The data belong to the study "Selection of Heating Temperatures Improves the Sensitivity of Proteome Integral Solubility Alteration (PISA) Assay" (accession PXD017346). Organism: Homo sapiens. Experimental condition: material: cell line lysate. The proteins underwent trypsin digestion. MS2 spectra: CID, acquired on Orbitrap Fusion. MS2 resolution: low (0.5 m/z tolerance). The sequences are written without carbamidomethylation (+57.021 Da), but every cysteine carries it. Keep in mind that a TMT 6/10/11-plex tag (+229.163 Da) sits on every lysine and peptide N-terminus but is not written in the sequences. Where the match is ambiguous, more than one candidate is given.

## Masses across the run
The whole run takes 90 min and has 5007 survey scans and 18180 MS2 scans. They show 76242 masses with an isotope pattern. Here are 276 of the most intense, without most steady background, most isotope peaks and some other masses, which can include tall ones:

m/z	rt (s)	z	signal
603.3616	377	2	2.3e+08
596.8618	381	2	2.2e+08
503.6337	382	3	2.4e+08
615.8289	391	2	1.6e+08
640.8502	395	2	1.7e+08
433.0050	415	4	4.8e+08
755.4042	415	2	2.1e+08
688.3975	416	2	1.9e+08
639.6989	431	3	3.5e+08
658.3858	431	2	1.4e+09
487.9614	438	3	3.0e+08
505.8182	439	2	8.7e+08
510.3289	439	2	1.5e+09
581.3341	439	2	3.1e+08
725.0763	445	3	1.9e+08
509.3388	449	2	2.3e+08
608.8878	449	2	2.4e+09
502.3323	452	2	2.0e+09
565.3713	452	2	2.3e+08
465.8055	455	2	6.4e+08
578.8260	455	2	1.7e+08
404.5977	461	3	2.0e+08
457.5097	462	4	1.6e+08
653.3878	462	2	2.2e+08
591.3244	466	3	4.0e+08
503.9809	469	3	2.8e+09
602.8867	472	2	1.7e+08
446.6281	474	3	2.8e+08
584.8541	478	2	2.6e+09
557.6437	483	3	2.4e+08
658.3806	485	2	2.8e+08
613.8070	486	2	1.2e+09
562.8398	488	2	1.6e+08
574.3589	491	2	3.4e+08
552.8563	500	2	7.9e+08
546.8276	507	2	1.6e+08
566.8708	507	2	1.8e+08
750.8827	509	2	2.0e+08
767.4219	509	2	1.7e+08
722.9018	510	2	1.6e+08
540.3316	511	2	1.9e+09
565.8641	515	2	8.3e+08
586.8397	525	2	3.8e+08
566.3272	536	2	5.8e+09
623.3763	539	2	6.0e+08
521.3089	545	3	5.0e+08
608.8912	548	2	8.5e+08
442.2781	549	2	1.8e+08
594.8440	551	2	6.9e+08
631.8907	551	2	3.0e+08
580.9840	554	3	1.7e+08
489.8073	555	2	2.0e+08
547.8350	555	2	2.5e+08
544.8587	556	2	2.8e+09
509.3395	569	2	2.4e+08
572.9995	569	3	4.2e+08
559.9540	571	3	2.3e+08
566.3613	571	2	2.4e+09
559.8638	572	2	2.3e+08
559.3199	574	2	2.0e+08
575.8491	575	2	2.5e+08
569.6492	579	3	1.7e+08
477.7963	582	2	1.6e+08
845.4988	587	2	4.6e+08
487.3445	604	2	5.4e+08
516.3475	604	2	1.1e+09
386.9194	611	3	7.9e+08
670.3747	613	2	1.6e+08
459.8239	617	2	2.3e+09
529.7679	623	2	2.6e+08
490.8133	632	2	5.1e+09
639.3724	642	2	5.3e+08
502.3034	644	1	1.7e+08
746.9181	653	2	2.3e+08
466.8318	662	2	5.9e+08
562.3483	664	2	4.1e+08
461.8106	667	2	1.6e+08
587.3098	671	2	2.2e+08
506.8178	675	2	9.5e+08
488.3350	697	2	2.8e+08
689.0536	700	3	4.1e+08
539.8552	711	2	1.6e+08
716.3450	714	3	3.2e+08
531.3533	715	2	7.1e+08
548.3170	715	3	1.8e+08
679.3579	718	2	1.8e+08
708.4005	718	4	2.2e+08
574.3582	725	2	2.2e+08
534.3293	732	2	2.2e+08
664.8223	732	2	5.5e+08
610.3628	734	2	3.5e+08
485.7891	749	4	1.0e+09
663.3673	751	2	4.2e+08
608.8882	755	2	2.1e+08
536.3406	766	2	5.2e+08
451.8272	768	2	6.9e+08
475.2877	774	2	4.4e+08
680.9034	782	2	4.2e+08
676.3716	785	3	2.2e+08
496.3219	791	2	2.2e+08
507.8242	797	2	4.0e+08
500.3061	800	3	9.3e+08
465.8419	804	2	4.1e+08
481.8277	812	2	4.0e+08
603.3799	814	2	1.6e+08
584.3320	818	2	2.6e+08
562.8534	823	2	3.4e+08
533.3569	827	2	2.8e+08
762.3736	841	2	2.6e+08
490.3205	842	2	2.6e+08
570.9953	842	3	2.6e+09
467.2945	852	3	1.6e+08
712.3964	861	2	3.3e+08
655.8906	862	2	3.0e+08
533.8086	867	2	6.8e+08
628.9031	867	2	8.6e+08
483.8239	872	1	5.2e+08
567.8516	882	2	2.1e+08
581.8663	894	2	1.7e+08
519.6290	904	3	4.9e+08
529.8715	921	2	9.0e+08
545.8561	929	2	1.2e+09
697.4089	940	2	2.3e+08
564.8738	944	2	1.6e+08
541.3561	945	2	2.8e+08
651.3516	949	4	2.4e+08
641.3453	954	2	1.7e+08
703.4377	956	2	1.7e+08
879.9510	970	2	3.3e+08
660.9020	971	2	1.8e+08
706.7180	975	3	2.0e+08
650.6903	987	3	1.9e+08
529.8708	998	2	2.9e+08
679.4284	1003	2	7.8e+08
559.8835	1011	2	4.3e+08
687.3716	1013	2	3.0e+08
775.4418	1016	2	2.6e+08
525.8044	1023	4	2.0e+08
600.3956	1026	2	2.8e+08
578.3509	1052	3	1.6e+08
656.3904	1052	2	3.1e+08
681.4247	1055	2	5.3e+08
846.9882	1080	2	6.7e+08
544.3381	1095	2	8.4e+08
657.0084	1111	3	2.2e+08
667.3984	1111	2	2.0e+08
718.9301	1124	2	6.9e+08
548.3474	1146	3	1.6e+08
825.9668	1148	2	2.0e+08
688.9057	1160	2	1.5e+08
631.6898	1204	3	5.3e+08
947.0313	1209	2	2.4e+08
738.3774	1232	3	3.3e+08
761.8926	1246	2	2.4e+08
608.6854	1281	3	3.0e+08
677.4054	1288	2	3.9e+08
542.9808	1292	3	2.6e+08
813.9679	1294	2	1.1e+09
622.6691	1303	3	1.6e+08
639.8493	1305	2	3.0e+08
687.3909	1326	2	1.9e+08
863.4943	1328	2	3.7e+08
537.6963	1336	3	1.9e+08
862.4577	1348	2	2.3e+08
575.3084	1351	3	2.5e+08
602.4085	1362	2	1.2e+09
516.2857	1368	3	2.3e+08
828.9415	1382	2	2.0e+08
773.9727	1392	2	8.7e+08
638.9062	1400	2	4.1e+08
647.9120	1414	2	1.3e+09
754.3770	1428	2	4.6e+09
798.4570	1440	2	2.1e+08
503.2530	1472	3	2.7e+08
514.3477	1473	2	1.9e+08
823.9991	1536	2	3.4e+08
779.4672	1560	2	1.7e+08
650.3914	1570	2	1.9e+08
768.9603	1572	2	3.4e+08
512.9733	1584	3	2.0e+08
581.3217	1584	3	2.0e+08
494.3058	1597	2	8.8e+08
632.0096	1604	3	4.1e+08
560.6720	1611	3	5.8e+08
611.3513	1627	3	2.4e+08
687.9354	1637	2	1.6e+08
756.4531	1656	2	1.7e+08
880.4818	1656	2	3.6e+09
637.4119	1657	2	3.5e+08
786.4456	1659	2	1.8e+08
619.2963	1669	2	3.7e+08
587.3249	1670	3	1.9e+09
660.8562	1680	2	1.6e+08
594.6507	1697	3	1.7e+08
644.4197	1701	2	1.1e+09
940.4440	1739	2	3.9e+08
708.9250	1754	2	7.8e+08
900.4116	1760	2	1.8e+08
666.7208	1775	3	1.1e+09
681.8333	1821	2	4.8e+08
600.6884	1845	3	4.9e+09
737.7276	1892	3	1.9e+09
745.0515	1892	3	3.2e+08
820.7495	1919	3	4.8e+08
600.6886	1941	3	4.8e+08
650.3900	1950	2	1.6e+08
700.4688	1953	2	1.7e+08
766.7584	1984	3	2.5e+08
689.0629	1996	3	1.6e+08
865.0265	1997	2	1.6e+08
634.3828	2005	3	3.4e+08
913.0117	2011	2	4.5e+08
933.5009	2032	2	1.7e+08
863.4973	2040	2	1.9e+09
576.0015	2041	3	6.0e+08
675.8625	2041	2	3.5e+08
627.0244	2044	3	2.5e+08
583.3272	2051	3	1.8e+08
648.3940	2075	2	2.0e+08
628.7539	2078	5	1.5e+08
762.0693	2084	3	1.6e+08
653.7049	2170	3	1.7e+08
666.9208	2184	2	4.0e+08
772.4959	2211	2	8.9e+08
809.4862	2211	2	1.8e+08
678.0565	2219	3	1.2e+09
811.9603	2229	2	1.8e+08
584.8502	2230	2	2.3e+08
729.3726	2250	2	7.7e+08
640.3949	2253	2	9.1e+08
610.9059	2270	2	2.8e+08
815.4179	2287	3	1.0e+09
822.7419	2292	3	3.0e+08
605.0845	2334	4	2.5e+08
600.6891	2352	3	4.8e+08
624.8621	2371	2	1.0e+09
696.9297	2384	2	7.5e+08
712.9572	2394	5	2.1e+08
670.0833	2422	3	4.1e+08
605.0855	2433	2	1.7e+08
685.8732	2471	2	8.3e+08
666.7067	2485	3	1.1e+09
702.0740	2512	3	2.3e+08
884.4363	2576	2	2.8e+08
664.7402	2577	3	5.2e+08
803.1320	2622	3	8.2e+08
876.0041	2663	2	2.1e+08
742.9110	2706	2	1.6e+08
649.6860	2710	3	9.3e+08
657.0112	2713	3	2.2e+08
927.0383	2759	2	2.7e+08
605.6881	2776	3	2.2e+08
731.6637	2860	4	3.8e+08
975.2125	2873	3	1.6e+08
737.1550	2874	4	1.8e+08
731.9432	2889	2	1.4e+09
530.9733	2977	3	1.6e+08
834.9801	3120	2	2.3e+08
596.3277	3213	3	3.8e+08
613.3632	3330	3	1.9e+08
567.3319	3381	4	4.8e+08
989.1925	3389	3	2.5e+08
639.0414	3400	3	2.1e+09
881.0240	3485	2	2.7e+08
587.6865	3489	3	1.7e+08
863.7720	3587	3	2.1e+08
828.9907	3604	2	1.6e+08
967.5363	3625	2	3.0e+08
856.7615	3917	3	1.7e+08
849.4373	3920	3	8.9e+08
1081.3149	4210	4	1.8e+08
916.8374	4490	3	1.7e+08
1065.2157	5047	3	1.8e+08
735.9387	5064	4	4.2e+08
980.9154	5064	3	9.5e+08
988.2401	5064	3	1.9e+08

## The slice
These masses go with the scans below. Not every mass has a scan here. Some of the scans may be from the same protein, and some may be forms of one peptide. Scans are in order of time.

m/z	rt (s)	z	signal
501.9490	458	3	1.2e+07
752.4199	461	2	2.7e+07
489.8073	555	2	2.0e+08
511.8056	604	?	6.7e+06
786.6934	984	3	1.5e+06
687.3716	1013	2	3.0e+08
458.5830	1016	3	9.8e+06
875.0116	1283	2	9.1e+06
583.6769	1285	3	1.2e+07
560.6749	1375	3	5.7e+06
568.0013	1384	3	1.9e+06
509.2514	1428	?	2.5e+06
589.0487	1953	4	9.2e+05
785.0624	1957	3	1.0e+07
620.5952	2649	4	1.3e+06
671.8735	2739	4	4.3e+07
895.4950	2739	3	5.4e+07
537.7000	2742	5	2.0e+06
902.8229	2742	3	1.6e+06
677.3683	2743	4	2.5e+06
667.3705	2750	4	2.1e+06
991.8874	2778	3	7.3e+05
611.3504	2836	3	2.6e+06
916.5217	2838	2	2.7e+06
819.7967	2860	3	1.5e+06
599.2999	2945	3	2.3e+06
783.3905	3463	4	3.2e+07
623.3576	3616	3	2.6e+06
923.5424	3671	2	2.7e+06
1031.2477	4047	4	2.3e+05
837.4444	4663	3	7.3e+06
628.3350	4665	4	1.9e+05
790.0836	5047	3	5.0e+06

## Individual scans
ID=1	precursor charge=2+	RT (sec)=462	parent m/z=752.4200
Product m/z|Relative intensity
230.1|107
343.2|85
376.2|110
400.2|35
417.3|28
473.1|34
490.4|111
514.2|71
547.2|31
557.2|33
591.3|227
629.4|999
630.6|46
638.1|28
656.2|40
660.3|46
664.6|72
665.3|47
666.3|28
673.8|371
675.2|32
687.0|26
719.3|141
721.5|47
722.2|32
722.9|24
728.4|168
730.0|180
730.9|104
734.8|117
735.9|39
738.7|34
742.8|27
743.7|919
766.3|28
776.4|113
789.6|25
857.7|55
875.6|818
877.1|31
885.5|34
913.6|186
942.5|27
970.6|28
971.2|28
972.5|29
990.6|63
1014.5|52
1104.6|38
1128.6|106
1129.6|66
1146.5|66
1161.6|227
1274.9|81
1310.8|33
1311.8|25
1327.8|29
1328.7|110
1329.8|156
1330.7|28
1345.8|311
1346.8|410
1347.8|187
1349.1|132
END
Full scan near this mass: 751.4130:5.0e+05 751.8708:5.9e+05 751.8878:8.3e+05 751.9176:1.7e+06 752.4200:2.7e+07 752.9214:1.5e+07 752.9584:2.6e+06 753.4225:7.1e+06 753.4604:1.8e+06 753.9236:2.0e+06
Sequence: LGNDFHTNK
Certainty: 0.99
Also possible: none found
Source protein: Small ribosomal subunit protein eS17 (RPS17, P08708)
Annotation: b1+ (343.2) | y1+ (376.2) | b2+ (400.2) | y2+ (490.4) | b3+ (514.2) | y3+ (591.3) | b4+ (629.4) | y4+ (728.4) | precursor-H2O++ (743.7) | b5+ (776.4) | y5+ (875.6) | a6+ (885.5) | b6+ (913.6) | y6-H2O+ (972.5) | y6+ (990.6) | b7+ (1014.5) | y7+ (1104.6) | b8+ (1128.6) | b8+ isotope (1129.6) | y8+ (1161.6)

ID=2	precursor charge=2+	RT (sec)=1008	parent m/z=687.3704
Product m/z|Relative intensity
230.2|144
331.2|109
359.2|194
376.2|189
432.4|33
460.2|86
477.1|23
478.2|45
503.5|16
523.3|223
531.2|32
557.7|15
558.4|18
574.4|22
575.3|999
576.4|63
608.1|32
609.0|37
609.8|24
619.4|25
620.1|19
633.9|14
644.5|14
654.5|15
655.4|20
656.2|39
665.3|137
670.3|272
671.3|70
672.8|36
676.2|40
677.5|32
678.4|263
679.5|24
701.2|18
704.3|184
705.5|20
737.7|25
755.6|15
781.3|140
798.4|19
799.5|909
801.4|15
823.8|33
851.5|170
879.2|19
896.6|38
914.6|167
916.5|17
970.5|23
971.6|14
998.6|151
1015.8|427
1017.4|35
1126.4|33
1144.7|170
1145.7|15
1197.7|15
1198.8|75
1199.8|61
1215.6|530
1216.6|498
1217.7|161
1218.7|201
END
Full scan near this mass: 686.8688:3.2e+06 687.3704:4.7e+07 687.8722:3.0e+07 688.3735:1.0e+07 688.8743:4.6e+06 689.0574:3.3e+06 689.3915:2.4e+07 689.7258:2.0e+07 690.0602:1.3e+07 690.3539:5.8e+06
Sequence: ETDEFFK
Certainty: 0.99
Also possible: none found
Source protein: Na(+)/H(+) exchange regulatory cofactor NHE-RF1 (NHERF1, O14745)
Annotation: a1+ (331.2) | b1+ (359.2) | y1+ (376.2) | a2+ (432.4) | b2+ (460.2) | y2+ (523.3) | b3+ (575.3) | b3+ isotope (576.4) | y3+ (670.3) | y3+ isotope (671.3) | precursor-H2O++ (678.4) | b4+ (704.3) | b4+ isotope (705.5) | y4-H2O+ (781.3) | y4+ (799.5) | b5+ (851.5) | y5-H2O+ (896.6) | y5+ (914.6) | a6+ (970.5) | b6+ or y6-NH3+ (998.6) | y6+ (1015.8)

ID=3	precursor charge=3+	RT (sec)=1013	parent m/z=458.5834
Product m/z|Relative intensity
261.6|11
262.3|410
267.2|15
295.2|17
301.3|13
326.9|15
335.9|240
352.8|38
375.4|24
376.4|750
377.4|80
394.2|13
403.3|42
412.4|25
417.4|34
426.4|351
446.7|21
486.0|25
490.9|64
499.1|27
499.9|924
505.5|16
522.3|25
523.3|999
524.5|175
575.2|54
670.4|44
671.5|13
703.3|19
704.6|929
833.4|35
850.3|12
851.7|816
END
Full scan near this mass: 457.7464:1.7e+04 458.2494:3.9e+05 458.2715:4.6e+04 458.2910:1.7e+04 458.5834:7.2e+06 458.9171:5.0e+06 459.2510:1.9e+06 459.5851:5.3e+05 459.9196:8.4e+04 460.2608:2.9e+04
The same neutral mass as scan 2, at another charge and at about the same time. Recurring here: that scan's b3+, b4+, b5+, y1+, y2+ and y3+.
Sequence: ETDEFFK
Certainty: 0.98
Also possible: none found
Source protein: Na(+)/H(+) exchange regulatory cofactor NHE-RF1 (NHERF1, O14745)
Annotation: y2++ (262.3) | y3++ (335.9) | b4++ (352.8) | y1+ (376.4) | y1+ isotope (377.4) | b5-H2O++ (417.4) | b5++ (426.4) | b6-H2O++ (490.9) | b6++ (499.9) | y2+ (523.3) | y2+ isotope (524.5) | b3+ (575.2) | y3+ (670.4) | y3+ isotope (671.5) | b4+ (704.6) | b5-H2O+ (833.4) | b5+ (851.7)

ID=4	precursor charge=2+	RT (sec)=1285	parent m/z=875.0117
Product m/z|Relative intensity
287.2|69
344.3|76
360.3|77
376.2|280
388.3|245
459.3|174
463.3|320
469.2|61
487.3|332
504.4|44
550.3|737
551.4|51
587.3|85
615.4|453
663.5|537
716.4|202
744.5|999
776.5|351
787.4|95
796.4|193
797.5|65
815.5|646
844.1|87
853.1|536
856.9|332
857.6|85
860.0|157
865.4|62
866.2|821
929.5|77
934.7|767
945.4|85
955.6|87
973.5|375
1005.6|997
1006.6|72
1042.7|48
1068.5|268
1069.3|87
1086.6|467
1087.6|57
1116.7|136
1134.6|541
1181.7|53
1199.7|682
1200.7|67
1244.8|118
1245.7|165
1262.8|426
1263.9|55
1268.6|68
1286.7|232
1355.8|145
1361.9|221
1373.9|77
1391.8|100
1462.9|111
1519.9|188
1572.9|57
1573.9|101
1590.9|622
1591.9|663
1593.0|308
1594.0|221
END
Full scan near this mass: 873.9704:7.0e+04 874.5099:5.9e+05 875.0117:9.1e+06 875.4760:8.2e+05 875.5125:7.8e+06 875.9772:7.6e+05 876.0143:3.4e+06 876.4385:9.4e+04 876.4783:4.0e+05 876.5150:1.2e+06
Sequence: GTVQEAGTLLSSK
Certainty: 0.99
Also possible: none found
Source protein: Ankyrin repeat and MYND domain-containing protein 2 (ANKMY2, Q8IV38)
Annotation: b1+ (287.2) | a2+ (360.3) | y1+ (376.2) | b2+ (388.3) | a3+ (459.3) | y2+ (463.3) | b3-H2O+ (469.2) | b3+ (487.3) | y3+ (550.3) | y3+ isotope (551.4) | a4+ (587.3) | b4+ (615.4) | y4+ (663.5) | a5+ (716.4) | b5+ (744.5) | y5+ (776.5) | b6+ (815.5) | precursor-H2O++ (866.2) | y7+ (934.7) | b8-H2O+ (955.6) | b8+ (973.5) | y8+ (1005.6) | y8+ isotope (1006.6) | b9-H2O+ (1068.5) | b9+ (1086.6) | b9+ isotope (1087.6) | y9-H2O+ (1116.7) | y9+ (1134.6) | b10-H2O+ (1181.7) | b10+ (1199.7) | b10+ isotope (1200.7) | y10-NH3+ (1245.7) | y10+ (1262.8) | y10+ isotope (1263.9) | b11-H2O+ (1268.6) | b11+ (1286.7) | b12-H2O+ (1355.8) | y11+ (1361.9) | b12+ (1373.9) | y12+ (1462.9)

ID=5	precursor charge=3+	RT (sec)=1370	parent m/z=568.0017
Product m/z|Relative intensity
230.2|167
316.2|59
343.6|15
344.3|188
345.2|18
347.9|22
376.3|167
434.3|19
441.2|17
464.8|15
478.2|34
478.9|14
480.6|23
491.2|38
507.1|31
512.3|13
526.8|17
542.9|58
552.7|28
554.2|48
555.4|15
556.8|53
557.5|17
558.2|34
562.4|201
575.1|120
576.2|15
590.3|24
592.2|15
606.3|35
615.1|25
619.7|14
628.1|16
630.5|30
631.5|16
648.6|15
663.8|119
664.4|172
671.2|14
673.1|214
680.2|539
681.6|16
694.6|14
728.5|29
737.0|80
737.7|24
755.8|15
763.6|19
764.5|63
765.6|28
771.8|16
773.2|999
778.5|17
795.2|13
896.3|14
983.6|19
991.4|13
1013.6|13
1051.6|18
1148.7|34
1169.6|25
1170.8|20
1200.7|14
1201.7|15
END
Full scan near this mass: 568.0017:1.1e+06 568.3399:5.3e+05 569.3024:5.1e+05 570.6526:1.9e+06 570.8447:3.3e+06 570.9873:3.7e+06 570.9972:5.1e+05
Sequence: no reliable match

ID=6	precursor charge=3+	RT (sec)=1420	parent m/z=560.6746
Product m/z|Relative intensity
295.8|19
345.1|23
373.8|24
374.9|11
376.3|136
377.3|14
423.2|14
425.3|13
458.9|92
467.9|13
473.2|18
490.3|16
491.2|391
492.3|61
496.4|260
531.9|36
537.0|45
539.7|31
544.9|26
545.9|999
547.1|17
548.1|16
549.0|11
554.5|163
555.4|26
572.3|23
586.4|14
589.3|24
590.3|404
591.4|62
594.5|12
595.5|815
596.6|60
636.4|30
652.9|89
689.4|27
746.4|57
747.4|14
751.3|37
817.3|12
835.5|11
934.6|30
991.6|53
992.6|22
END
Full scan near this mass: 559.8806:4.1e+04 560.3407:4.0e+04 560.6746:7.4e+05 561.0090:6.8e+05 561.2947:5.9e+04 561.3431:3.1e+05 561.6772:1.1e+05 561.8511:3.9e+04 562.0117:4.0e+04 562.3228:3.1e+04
Sequence: NPLPPSVGVVDK
Certainty: 0.99
Also possible: none found
Source protein: SERPINE1 mRNA-binding protein 1 (SERBP1, Q8NC51)
Annotation: y5++ (373.8) | y1+ (376.3) | y1+ isotope (377.3) | b7-H2O++ (458.9) | y2+ (491.2) | y2+ isotope (492.3) | b8++ (496.4) | b9-H2O++ (537.0) | b9++ (545.9) | b3+ (554.5) | b3+ isotope (555.4) | y3-H2O+ (572.3) | y3+ (590.3) | y3+ isotope (591.4) | b10++ (595.5) | b11++ (652.9) | y4+ (689.4) | y5+ (746.4) | y5+ isotope (747.4) | b6+ (835.5) | b7+ (934.6) | b8+ (991.6) | b8+ isotope (992.6)

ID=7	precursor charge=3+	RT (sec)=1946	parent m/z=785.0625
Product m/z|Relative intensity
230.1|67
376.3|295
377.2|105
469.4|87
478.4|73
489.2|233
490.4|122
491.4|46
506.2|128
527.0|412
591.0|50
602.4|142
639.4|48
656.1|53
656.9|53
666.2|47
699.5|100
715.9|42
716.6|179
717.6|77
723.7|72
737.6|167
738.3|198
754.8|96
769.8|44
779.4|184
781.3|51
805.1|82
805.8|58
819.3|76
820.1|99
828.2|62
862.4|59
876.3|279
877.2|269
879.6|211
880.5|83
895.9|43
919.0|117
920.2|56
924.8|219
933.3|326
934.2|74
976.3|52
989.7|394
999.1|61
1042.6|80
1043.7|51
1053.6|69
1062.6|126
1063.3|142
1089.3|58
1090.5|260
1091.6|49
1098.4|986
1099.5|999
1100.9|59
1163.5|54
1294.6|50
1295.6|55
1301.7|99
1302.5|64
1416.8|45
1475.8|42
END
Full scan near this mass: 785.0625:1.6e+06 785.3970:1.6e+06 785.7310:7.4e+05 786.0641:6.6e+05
Sequence: FECDRDQMYYNLLK
Certainty: 0.99
Also possible: none found
Source protein: Leucine-rich PPR motif-containing protein, mitochondrial (LRPPRC, P42704)
Annotation: y1+ (376.3) | b5++ (469.4) | y2+ (489.2) | b2+ (506.2) | b6++ (527.0) | y3+ (602.4) | b3+ (666.2) | y4+ (716.6) | y4+ isotope (717.6) | b9++ (738.3) | precursor-H2O+++ (779.4) | b4+ (781.3) | b10++ (819.3) | y5-NH3+ (862.4) | b11++ (876.3) | y5+ (879.6) | y5+ isotope (880.5) | b12++ (933.3) | b13++ (989.7) | y6+ (1042.6) | y6+ isotope (1043.7) | b7-NH3+ (1163.5) | y8+ (1301.7) | y8+ isotope (1302.5) | y9+ (1416.8)

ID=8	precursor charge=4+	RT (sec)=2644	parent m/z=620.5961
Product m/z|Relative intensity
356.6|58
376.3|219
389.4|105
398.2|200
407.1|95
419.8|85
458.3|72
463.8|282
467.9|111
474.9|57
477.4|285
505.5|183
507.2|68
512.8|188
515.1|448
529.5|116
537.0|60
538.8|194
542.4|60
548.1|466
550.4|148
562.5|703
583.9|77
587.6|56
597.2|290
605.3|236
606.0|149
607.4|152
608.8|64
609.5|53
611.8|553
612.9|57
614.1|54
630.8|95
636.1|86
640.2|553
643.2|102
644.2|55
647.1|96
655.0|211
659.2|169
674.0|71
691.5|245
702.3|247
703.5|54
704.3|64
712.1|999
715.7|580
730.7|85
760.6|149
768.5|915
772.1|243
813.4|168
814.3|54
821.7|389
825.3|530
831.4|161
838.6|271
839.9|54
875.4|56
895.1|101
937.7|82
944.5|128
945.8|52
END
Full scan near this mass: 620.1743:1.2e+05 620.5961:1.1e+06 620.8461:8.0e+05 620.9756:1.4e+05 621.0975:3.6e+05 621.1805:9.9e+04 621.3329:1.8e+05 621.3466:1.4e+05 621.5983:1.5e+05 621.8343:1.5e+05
Sequence: none found

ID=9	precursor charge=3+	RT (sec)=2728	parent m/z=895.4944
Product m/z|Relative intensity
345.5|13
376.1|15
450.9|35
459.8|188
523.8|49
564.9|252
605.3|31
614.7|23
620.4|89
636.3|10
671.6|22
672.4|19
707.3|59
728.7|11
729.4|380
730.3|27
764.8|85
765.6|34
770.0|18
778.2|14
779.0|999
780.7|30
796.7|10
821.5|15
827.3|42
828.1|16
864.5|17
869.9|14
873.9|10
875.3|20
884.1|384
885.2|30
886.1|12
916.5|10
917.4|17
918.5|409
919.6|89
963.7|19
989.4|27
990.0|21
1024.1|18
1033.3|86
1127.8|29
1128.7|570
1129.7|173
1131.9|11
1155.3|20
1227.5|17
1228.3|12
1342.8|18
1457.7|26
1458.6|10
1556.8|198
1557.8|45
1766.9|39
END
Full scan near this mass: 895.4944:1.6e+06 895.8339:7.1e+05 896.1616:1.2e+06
Sequence: GLHVVEVTYDDVPIPNSPFK
Certainty: 0.99
Also possible: none found
Source protein: Filamin-B (FLNB, O75369)
Annotation: y6++ (459.8) | y8++ (564.9) | y3+ (620.4) | y4+ (707.3) | y11++ or b11++ (729.4) | b12++ (779.0) | y5+ (821.5) | b13++ (827.3) | b6+ (864.5) | b14++ (884.1) | y6+ (918.5) | y6+ isotope (919.6) | b16++ (989.4) | b17++ (1033.3) | y8+ (1128.7) | y8+ isotope (1129.7) | b12+ (1556.8) | b12+ isotope (1557.8) | b14+ (1766.9)

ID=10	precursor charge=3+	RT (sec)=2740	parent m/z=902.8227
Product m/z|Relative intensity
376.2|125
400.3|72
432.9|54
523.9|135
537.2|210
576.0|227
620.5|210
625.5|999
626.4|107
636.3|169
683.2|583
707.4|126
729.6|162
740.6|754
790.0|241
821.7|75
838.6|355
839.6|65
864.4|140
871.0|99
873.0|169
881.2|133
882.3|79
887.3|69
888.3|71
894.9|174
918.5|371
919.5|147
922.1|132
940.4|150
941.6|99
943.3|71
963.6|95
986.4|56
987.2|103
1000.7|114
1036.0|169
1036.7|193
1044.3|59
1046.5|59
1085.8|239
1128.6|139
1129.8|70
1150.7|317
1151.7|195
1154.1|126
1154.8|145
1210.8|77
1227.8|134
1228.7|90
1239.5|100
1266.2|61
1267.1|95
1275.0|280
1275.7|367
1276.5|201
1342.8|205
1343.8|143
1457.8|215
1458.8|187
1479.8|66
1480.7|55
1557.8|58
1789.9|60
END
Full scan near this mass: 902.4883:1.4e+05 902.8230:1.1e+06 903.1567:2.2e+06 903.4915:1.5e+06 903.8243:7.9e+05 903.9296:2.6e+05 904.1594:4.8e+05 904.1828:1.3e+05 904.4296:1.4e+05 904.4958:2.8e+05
Sequence: unknown

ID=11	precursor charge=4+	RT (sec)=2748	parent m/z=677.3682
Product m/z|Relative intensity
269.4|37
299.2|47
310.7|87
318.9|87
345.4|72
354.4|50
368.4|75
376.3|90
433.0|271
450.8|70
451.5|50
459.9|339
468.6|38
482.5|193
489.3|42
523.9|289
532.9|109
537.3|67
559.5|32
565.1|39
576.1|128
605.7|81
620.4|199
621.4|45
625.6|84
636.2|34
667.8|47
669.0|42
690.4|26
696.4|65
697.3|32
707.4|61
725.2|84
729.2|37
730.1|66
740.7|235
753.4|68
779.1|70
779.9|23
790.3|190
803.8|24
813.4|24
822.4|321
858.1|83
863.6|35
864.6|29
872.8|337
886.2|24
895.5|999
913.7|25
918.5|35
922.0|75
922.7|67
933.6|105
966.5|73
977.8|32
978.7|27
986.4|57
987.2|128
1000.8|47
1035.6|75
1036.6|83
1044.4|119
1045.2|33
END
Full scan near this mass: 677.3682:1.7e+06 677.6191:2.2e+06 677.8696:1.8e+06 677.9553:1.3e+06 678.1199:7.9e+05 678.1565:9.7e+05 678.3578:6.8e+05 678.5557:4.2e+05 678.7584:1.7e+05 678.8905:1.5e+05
Sequence: no peptide assigned

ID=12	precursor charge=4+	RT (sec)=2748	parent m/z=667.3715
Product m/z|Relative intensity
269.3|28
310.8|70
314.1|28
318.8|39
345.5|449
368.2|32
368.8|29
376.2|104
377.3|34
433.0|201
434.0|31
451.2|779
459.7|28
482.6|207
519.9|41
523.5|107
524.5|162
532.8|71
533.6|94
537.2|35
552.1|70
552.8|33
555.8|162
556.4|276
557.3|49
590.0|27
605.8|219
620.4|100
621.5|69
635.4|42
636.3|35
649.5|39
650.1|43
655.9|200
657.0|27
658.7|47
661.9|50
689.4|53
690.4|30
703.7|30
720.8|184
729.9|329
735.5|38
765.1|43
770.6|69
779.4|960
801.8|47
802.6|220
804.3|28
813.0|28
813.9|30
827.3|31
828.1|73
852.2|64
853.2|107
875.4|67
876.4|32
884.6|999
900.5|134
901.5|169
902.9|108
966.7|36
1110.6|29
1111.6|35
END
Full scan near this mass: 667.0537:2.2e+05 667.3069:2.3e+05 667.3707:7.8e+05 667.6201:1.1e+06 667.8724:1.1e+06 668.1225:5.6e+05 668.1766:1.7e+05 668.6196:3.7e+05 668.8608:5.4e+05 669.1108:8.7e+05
Relative to scan 9, this peptide measures about 18.00 Da lighter. Shared peaks include that scan's y3+. Moved by the same mass, divided by the ion's charge: that scan's y4+ to 689.4, y6+ to 900.5, y6++ to 451.2, y8+ to 1110.6, y8++ to 555.8.
Sequence: GLHVVEVTYDDVPIPNS(-18.01)PFK
Certainty: 0.85
Also possible: none found
Source protein: Filamin-B (FLNB, O75369)
Annotation: y4++ (345.5) | y1+ (376.2) | y1+ isotope (377.3) | b6++ (433.0) | y6++ (451.2) | b7++ (482.6) | y2+ (523.5) | b3+ (537.2) | y8++ (555.8) | y3+ (620.4) | y4+ (689.4) | y4+ isotope (690.4) | y11++ or b11-H2O++ (720.8) | b5+ (735.5) | y6+ (900.5) | y15++ (966.7) | y8+ (1110.6)

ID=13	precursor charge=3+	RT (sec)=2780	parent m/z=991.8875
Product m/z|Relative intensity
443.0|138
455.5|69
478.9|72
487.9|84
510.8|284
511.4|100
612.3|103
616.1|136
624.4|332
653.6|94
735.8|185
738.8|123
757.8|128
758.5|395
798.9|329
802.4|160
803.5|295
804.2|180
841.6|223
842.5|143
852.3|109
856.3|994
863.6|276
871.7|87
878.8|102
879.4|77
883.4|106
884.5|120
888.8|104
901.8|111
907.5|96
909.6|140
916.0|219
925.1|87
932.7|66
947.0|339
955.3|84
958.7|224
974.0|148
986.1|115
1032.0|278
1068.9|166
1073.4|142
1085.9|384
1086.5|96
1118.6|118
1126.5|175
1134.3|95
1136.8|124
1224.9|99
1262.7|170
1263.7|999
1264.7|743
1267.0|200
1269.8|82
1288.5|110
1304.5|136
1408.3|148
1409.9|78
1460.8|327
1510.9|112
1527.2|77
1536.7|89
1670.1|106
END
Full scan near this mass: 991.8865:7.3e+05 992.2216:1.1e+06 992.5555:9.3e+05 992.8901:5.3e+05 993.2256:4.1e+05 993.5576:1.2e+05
Sequence: VIPSQEHLNGPLPVPFTN(+0.98)GEIQK
Certainty: 0.30
Also possible: VIPSQEHLN(+0.98)GPLPVPFTNGEIQK (0.20)
The site of the modification is ambiguous.
Source protein: Na(+)/H(+) exchange regulatory cofactor NHE-RF1 (NHERF1, O14745), if the peptide is right
Annotation (first sequence): a3+ (511.4) | b9++ (624.4) | b12++ (757.8) | y5+ (803.5) | b14++ (856.3) | b6+ (883.4) | precursor-H2O+++ (986.1) | b18++ (1085.9) | y9+ (1263.7) | y9+ isotope (1264.7) | y21++ (1267.0) | y13+ (1670.1)

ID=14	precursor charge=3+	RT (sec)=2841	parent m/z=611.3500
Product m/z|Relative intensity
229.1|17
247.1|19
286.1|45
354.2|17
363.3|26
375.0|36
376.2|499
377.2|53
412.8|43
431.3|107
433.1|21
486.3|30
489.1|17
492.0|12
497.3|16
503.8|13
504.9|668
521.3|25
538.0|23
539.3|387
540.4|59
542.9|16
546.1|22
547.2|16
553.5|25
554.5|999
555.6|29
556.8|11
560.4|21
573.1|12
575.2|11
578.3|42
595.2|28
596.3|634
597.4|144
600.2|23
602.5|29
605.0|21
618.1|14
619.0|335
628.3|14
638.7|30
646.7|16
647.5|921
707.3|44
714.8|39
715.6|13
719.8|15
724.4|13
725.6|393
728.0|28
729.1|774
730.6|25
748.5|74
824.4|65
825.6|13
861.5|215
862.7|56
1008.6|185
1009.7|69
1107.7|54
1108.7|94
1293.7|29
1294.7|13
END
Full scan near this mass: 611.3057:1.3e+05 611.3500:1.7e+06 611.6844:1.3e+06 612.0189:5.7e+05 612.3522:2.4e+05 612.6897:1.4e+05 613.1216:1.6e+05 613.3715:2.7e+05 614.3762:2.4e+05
Sequence: VGSFQLFVEGYK
Certainty: 0.99
Also possible: none found
Source protein: Phosphatidylinositol 4-kinase type 2-alpha (PI4K2A, Q9BTU6)
Annotation: y4++ (363.3) | y1+ (376.2) | y1+ isotope (377.2) | y5++ (412.8) | b6++ (431.3) | y6++ (486.3) | b7++ (504.9) | y2-H2O+ (521.3) | y2+ (539.3) | y2+ isotope (540.4) | b8++ (554.5) | y3-H2O+ (578.3) | y3+ (596.3) | y3+ isotope (597.4) | b9++ (619.0) | b10++ (647.5) | y4-H2O+ (707.3) | y4+ (725.6) | b11++ (729.1) | b5+ (748.5) | y5+ (824.4) | y5+ isotope (825.6) | b6+ (861.5) | b6+ isotope (862.7) | b7+ (1008.6) | b7+ isotope (1009.7) | b8+ (1107.7) | b10+ (1293.7) | b10+ isotope (1294.7)

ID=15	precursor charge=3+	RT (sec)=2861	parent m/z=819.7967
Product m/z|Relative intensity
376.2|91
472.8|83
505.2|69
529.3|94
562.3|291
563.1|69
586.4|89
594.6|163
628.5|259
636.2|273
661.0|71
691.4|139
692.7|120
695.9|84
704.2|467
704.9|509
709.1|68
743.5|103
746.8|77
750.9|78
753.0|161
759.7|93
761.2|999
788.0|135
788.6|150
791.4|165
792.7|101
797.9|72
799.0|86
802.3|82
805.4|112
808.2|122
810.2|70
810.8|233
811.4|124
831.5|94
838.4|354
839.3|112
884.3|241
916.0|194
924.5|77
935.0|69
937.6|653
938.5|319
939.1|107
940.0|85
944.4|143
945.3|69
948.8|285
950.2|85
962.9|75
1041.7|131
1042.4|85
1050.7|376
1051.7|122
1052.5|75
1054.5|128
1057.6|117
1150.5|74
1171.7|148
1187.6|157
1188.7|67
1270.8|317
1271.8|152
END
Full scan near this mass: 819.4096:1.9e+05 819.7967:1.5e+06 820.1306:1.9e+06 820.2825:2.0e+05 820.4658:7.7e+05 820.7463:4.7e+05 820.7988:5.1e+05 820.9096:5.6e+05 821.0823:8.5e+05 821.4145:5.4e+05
Sequence: VEANSTLLNVHIVFEGEK
Certainty: 0.99
Also possible: none found
Source protein: Cysteine and histidine-rich domain-containing protein 1 (CHORDC1, Q9UHD1)
Annotation: y1+ (376.2) | y2+ (505.2) | b3+ (529.3) | y3+ (562.3) | y3+ isotope (563.1) | b9++ (586.4) | b10++ (636.2) | y4+ (691.4) | b11++ (704.2) | b12++ (761.2) | b13++ (810.8) | b6+ (831.5) | y5+ (838.4) | y5+ isotope (839.3) | b14++ (884.3) | y6+ (937.6) | y6+ isotope (938.5) | b7+ (944.4) | b7+ isotope (945.3) | b15++ (948.8) | b17++ (1041.7) | y7+ (1050.7) | y7+ isotope (1051.7) | b8+ (1057.6) | b9+ (1171.7) | y8+ (1187.6) | y8+ isotope (1188.7) | b10+ (1270.8) | b10+ isotope (1271.8)

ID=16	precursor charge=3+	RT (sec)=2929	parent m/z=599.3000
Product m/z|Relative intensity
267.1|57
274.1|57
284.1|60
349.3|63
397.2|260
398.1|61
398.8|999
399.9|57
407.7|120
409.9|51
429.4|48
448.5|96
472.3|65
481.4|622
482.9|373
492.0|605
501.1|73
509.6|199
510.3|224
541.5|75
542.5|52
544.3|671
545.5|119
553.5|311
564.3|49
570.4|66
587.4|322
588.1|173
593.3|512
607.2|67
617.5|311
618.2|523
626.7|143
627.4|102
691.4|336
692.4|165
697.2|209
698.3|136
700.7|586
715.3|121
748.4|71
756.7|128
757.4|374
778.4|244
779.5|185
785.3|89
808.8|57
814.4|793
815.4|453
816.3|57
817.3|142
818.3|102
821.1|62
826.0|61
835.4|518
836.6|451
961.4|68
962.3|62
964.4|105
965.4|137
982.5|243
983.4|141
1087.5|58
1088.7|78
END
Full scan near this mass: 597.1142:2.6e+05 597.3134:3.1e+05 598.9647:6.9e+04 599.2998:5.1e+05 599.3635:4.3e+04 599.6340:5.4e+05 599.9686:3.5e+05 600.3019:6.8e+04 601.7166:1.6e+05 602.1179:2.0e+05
Sequence: EDGPSVFGSFFLQH
Certainty: 0.99
Also possible: none found
Source protein: Leucine-rich PPR motif-containing protein, mitochondrial (LRPPRC, P42704)
Annotation: y2-NH3+ (267.1) | y2+ (284.1) | y3+ (397.2) | y3+ isotope (398.1) | b7-H2O++ (472.3) | b7++ (481.4) | y8++ (492.0) | b8++ (509.6) | y9++ (541.5) | y4+ (544.3) | y4+ isotope (545.5) | b9++ (553.5) | precursor-H2O+++ (593.3) | b10++ (626.7) | y5+ (691.4) | y5+ isotope (692.4) | b11++ (700.7) | b5+ (715.3) | y6+ (778.4) | b6+ (814.4) | b6+ isotope (815.4) | b13++ (821.1) | y7+ (835.4) | b7+ (961.4) | y8-H2O+ (964.4) | y8+ (982.5) | y8+ isotope (983.4) | b9-H2O+ (1087.5)

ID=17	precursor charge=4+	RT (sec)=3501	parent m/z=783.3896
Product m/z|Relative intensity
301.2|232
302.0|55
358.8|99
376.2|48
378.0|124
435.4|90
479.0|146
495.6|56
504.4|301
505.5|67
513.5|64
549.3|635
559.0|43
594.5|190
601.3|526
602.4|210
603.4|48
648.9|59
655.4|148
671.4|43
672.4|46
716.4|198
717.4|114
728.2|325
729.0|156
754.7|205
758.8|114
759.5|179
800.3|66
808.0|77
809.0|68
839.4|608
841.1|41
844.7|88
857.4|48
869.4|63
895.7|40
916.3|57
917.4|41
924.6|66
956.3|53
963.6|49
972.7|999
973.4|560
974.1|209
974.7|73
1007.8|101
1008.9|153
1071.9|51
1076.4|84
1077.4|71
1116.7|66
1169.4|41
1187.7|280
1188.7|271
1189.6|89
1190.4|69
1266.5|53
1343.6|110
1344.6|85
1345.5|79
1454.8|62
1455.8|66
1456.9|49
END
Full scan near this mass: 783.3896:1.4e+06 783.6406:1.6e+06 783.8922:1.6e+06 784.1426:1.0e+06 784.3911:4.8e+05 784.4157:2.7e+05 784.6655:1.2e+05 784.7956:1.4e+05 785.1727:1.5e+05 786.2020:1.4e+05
Sequence: ALGALVDSCAPGLCPDWESWDPQK
Certainty: 0.99
Also possible: none found
Source protein: Filamin-B (FLNB, O75369)
Annotation: b1+ (301.2) | y4++ (358.8) | y1+ (376.2) | b6++ (378.0) | b7++ (435.4) | b8++ (479.0) | y2+ (504.4) | y2+ isotope (505.5) | b10++ (594.5) | y3+ (601.3) | y3+ isotope (602.4) | b5+ (655.4) | b12++ (671.4) | y4+ (716.4) | y4+ isotope (717.4) | b13++ (728.2) | b6+ (754.7) | y10++ (758.8) | b14++ (808.0) | y11++ (839.4) | b7+ (869.4) | y12++ (895.7) | y14-H2O++ (963.6) | y14++ (972.7) | y15++ (1007.8) | b9+ (1116.7) | b10+ (1187.7) | b13+ (1454.8) | b13+ isotope (1455.8)

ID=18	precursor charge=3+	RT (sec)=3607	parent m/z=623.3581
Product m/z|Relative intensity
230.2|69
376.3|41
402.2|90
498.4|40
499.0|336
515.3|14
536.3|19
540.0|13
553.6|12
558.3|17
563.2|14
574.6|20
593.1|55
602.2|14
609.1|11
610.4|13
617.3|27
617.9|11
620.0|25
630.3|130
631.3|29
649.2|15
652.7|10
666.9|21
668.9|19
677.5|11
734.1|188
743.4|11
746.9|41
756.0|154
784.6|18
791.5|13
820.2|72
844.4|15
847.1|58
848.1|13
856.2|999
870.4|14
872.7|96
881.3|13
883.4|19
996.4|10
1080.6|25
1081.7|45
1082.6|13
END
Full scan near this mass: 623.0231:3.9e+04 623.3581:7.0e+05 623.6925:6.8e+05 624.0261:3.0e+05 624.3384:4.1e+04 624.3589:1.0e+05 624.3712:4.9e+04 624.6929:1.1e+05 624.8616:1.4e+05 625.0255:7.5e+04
Sequence: no confident match

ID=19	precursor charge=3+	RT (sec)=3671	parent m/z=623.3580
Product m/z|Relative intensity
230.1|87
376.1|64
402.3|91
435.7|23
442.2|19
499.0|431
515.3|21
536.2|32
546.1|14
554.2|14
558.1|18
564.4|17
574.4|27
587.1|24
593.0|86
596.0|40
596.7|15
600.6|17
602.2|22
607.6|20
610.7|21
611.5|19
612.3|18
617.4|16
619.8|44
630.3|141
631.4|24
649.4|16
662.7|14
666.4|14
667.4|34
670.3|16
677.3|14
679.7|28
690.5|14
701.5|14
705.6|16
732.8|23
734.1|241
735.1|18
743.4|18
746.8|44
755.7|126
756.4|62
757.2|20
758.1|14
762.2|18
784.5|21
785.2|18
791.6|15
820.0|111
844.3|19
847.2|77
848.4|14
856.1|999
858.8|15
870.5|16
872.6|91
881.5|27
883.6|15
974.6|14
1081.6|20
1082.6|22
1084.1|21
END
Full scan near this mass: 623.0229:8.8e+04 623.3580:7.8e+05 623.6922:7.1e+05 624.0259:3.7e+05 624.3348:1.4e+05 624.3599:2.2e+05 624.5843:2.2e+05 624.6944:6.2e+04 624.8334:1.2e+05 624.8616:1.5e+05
Sequence: none found

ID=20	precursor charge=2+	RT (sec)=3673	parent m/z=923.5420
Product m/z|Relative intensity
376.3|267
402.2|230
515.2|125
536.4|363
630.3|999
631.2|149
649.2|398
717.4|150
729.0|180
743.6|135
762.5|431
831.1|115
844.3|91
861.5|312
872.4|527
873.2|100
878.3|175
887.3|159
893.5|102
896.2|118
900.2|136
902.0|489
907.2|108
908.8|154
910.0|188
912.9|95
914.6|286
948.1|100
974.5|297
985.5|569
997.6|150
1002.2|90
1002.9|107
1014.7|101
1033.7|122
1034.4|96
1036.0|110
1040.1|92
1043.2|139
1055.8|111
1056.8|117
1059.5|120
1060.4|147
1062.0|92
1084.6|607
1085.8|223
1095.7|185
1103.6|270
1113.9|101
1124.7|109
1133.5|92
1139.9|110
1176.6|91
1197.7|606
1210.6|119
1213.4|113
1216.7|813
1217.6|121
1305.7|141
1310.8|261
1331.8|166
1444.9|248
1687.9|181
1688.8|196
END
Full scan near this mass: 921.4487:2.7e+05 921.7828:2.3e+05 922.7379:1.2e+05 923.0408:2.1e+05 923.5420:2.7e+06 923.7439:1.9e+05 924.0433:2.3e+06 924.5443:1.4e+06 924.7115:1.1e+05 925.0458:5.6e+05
Sequence: GDLDLELVLLCK
Certainty: 0.99
Also possible: none found
Source protein: Interleukin enhancer-binding factor 3 (ILF3, Q12906)
Annotation: y1+ (376.3) | b2+ (402.2) | b3+ (515.2) | y2+ (536.4) | b4+ (630.3) | b4+ isotope (631.2) | y3+ (649.2) | y4+ (762.5) | y5+ (861.5) | b6+ (872.4) | precursor-H2O++ (914.6) | y6+ (974.5) | b7+ (985.5) | b8+ (1084.6) | b8+ isotope (1085.8) | y7+ (1103.6) | b9+ (1197.7) | y8+ (1216.7) | y8+ isotope (1217.6) | b10+ (1310.8) | y9+ (1331.8) | y10+ (1444.9)

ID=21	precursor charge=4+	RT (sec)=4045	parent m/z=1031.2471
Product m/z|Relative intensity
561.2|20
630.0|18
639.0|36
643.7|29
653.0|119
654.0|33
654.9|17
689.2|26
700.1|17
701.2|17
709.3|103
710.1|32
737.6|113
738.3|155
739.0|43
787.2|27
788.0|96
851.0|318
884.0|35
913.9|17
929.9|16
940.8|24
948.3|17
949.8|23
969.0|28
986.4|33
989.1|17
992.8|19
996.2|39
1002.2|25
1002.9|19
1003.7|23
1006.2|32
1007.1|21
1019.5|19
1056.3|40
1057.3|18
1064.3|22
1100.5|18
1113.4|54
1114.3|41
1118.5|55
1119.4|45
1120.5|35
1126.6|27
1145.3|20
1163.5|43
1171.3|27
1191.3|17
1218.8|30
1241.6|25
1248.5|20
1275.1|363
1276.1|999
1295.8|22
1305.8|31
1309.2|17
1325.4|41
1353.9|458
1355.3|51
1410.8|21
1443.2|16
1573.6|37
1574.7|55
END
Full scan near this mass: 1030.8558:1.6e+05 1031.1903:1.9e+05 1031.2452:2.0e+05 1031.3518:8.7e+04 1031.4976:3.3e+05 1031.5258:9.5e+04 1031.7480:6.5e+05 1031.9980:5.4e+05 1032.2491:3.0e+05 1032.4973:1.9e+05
Sequence: EAMQQADDWLGVPQVITPEEIIHPDVDEHSVMTY
Certainty: 0.90
Also possible: none found
Source protein: Filamin-B (FLNB, O75369)
Annotation: b3+ (561.2) | b9++ (653.0) | b10++ (709.3) | b11++ (738.3) | b7-NH3+ (986.4) | b8+ (1118.5) | b8+ isotope (1119.4) | y22++ (1275.1) | b12+ (1573.6)

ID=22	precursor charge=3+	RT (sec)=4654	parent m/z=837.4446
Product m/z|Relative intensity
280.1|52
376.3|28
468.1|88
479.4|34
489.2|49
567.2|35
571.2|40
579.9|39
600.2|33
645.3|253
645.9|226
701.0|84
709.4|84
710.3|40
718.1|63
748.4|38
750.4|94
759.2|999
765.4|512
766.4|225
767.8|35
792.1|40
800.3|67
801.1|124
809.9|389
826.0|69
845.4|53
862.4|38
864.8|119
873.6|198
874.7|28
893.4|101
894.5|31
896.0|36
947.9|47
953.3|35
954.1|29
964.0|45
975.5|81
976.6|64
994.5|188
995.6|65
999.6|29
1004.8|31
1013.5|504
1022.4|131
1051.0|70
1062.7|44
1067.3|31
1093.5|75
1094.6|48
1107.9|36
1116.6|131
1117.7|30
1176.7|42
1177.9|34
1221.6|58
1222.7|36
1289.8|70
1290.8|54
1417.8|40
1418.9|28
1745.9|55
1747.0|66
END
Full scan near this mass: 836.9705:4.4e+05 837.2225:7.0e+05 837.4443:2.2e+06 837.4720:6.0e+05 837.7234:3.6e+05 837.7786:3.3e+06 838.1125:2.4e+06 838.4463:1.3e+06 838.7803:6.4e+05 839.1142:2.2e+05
Sequence: LLDFGSLSNLQVTQPTVGMNF
Certainty: 0.99
Also possible: none found
Source protein: Small ribosomal subunit protein eS17 (RPS17, P08708)
Annotation: y2+ (280.1) | y4+ (468.1) | y5+ (567.2) | b3+ (571.2) | b10++ (645.3) | b11++ (709.4) | y7-NH3+ (748.4) | b12-H2O++ or b12-NH3++ (750.4) | b12++ (759.2) | y7+ (765.4) | y7+ isotope (766.4) | b13++ (809.9) | b6+ (862.4) | b14-H2O++ (864.8) | b14++ (873.6) | y8+ (893.4) | y8+ isotope (894.5) | b7+ (975.5) | b7+ isotope (976.6) | y9+ (994.5) | y9+ isotope (995.6) | b17-H2O++ (1013.5) | b17++ (1022.4) | b8+ (1062.7) | y10+ (1093.5) | y10+ isotope (1094.6) | b9+ (1176.7) | b9+ isotope (1177.9) | y11+ (1221.6) | y11+ isotope (1222.7) | b10+ (1289.8) | b10+ isotope (1290.8) | b11+ (1417.8) | b11+ isotope (1418.9) | b14+ (1745.9) | b14+ isotope (1747.0)

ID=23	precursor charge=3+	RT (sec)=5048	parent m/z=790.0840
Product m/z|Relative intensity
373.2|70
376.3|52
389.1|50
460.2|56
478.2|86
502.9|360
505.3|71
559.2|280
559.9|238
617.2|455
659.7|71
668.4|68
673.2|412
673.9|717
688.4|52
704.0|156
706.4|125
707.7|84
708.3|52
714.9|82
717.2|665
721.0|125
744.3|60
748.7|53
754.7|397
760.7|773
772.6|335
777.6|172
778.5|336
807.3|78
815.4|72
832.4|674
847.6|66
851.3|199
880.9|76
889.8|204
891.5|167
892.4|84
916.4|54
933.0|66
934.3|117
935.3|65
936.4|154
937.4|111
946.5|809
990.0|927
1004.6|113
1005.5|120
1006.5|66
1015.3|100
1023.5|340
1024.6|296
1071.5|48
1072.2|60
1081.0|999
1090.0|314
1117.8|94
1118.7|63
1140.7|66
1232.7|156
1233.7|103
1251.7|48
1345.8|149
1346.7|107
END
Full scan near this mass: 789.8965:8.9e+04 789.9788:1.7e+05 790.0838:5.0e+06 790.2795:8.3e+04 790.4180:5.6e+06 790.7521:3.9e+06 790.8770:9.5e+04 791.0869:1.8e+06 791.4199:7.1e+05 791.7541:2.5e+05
Sequence: LGSAADFLLDISETDLSSLTA
Certainty: 0.90
Also possible: none found
Source protein: Filamin-B (FLNB, O75369)
Annotation: y4-H2O+ (373.2) | y5-H2O+ (460.2) | y5+ (478.2) | b10++ (617.2) | b11++ (673.9) | y7-H2O+ (688.4) | y7+ (706.4) | b12++ (717.2) | b6+ (744.3) | b13-H2O++ (772.6) | y8+ (807.3) | b14++ (832.4) | b15++ (889.8) | b7+ (891.5) | b7+ isotope (892.4) | y9+ (936.4) | y9+ isotope (937.4) | b16++ (946.5) | b17++ (990.0) | b8+ (1004.6) | y10-H2O+ (1005.5) | y10-H2O+ isotope (1006.5) | y10+ (1023.5) | b19++ (1090.0) | b9+ (1117.8) | b9+ isotope (1118.7) | b10+ (1232.7) | b10+ isotope (1233.7) | y12+ (1251.7) | b11+ (1345.8) | b11+ isotope (1346.7)

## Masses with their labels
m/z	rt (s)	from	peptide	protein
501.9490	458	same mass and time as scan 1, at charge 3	LGNDFHTNK	RPS17
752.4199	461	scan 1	LGNDFHTNK	RPS17
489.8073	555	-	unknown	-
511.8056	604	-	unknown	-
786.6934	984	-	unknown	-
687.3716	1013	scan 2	ETDEFFK	NHERF1
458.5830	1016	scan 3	ETDEFFK	NHERF1
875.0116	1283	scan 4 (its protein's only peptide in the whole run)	GTVQEAGTLLSSK	ANKMY2 (rests on one peptide)
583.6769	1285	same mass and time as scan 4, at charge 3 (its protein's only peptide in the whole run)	GTVQEAGTLLSSK	ANKMY2 (rests on one peptide)
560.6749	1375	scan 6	NPLPPSVGVVDK	SERBP1
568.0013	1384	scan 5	unknown	-
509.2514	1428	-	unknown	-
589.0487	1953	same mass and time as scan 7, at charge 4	FECDRDQMYYNLLK	LRPPRC
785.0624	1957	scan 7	FECDRDQMYYNLLK	LRPPRC
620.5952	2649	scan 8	unknown	-
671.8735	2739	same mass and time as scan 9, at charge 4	GLHVVEVTYDDVPIPNSPFK	FLNB
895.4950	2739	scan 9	GLHVVEVTYDDVPIPNSPFK	FLNB
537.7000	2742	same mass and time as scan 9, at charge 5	GLHVVEVTYDDVPIPNSPFK	FLNB
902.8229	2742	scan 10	unknown	-
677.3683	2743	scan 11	unknown	-
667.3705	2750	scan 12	GLHVVEVTYDDVPIPNS(-18.01)PFK	FLNB
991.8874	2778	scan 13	VIPSQEHLNGPLPVPFTN(+0.98)GEIQK (only a guess)	NHERF1, if the peptide is right
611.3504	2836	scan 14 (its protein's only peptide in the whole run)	VGSFQLFVEGYK	PI4K2A (rests on one peptide)
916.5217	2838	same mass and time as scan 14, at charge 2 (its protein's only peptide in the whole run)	VGSFQLFVEGYK	PI4K2A (rests on one peptide)
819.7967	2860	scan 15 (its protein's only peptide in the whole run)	VEANSTLLNVHIVFEGEK	CHORDC1 (rests on one peptide)
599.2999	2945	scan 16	EDGPSVFGSFFLQH	LRPPRC
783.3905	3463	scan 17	ALGALVDSCAPGLCPDWESWDPQK	FLNB
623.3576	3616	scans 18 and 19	unknown	-
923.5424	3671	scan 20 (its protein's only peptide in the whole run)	GDLDLELVLLCK	ILF3 (rests on one peptide)
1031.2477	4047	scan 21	EAMQQADDWLGVPQVITPEEIIHPDVDEHSVMTY	FLNB
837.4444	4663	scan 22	LLDFGSLSNLQVTQPTVGMNF	RPS17
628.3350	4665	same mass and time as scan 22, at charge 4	LLDFGSLSNLQVTQPTVGMNF	RPS17
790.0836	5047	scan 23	LGSAADFLLDISETDLSSLTA	FLNB

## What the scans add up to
- Scans 1 and 22: 2 peptides of Small ribosomal subunit protein eS17 (RPS17, P08708). These scans cover residues 24-32 and 108-128 of its 135 residues.
- Scans 7 and 16: 2 peptides of Leucine-rich PPR motif-containing protein, mitochondrial (LRPPRC, P42704). These scans cover residues 366-379 and 950-963 of its 1394 residues.
- Scans 9, 12, 17, 21 and 23: 4 peptides of Filamin-B (FLNB, O75369). These scans cover residues 170-193, 200-233, 1300-1319 and 1920-1940 of its 2602 residues.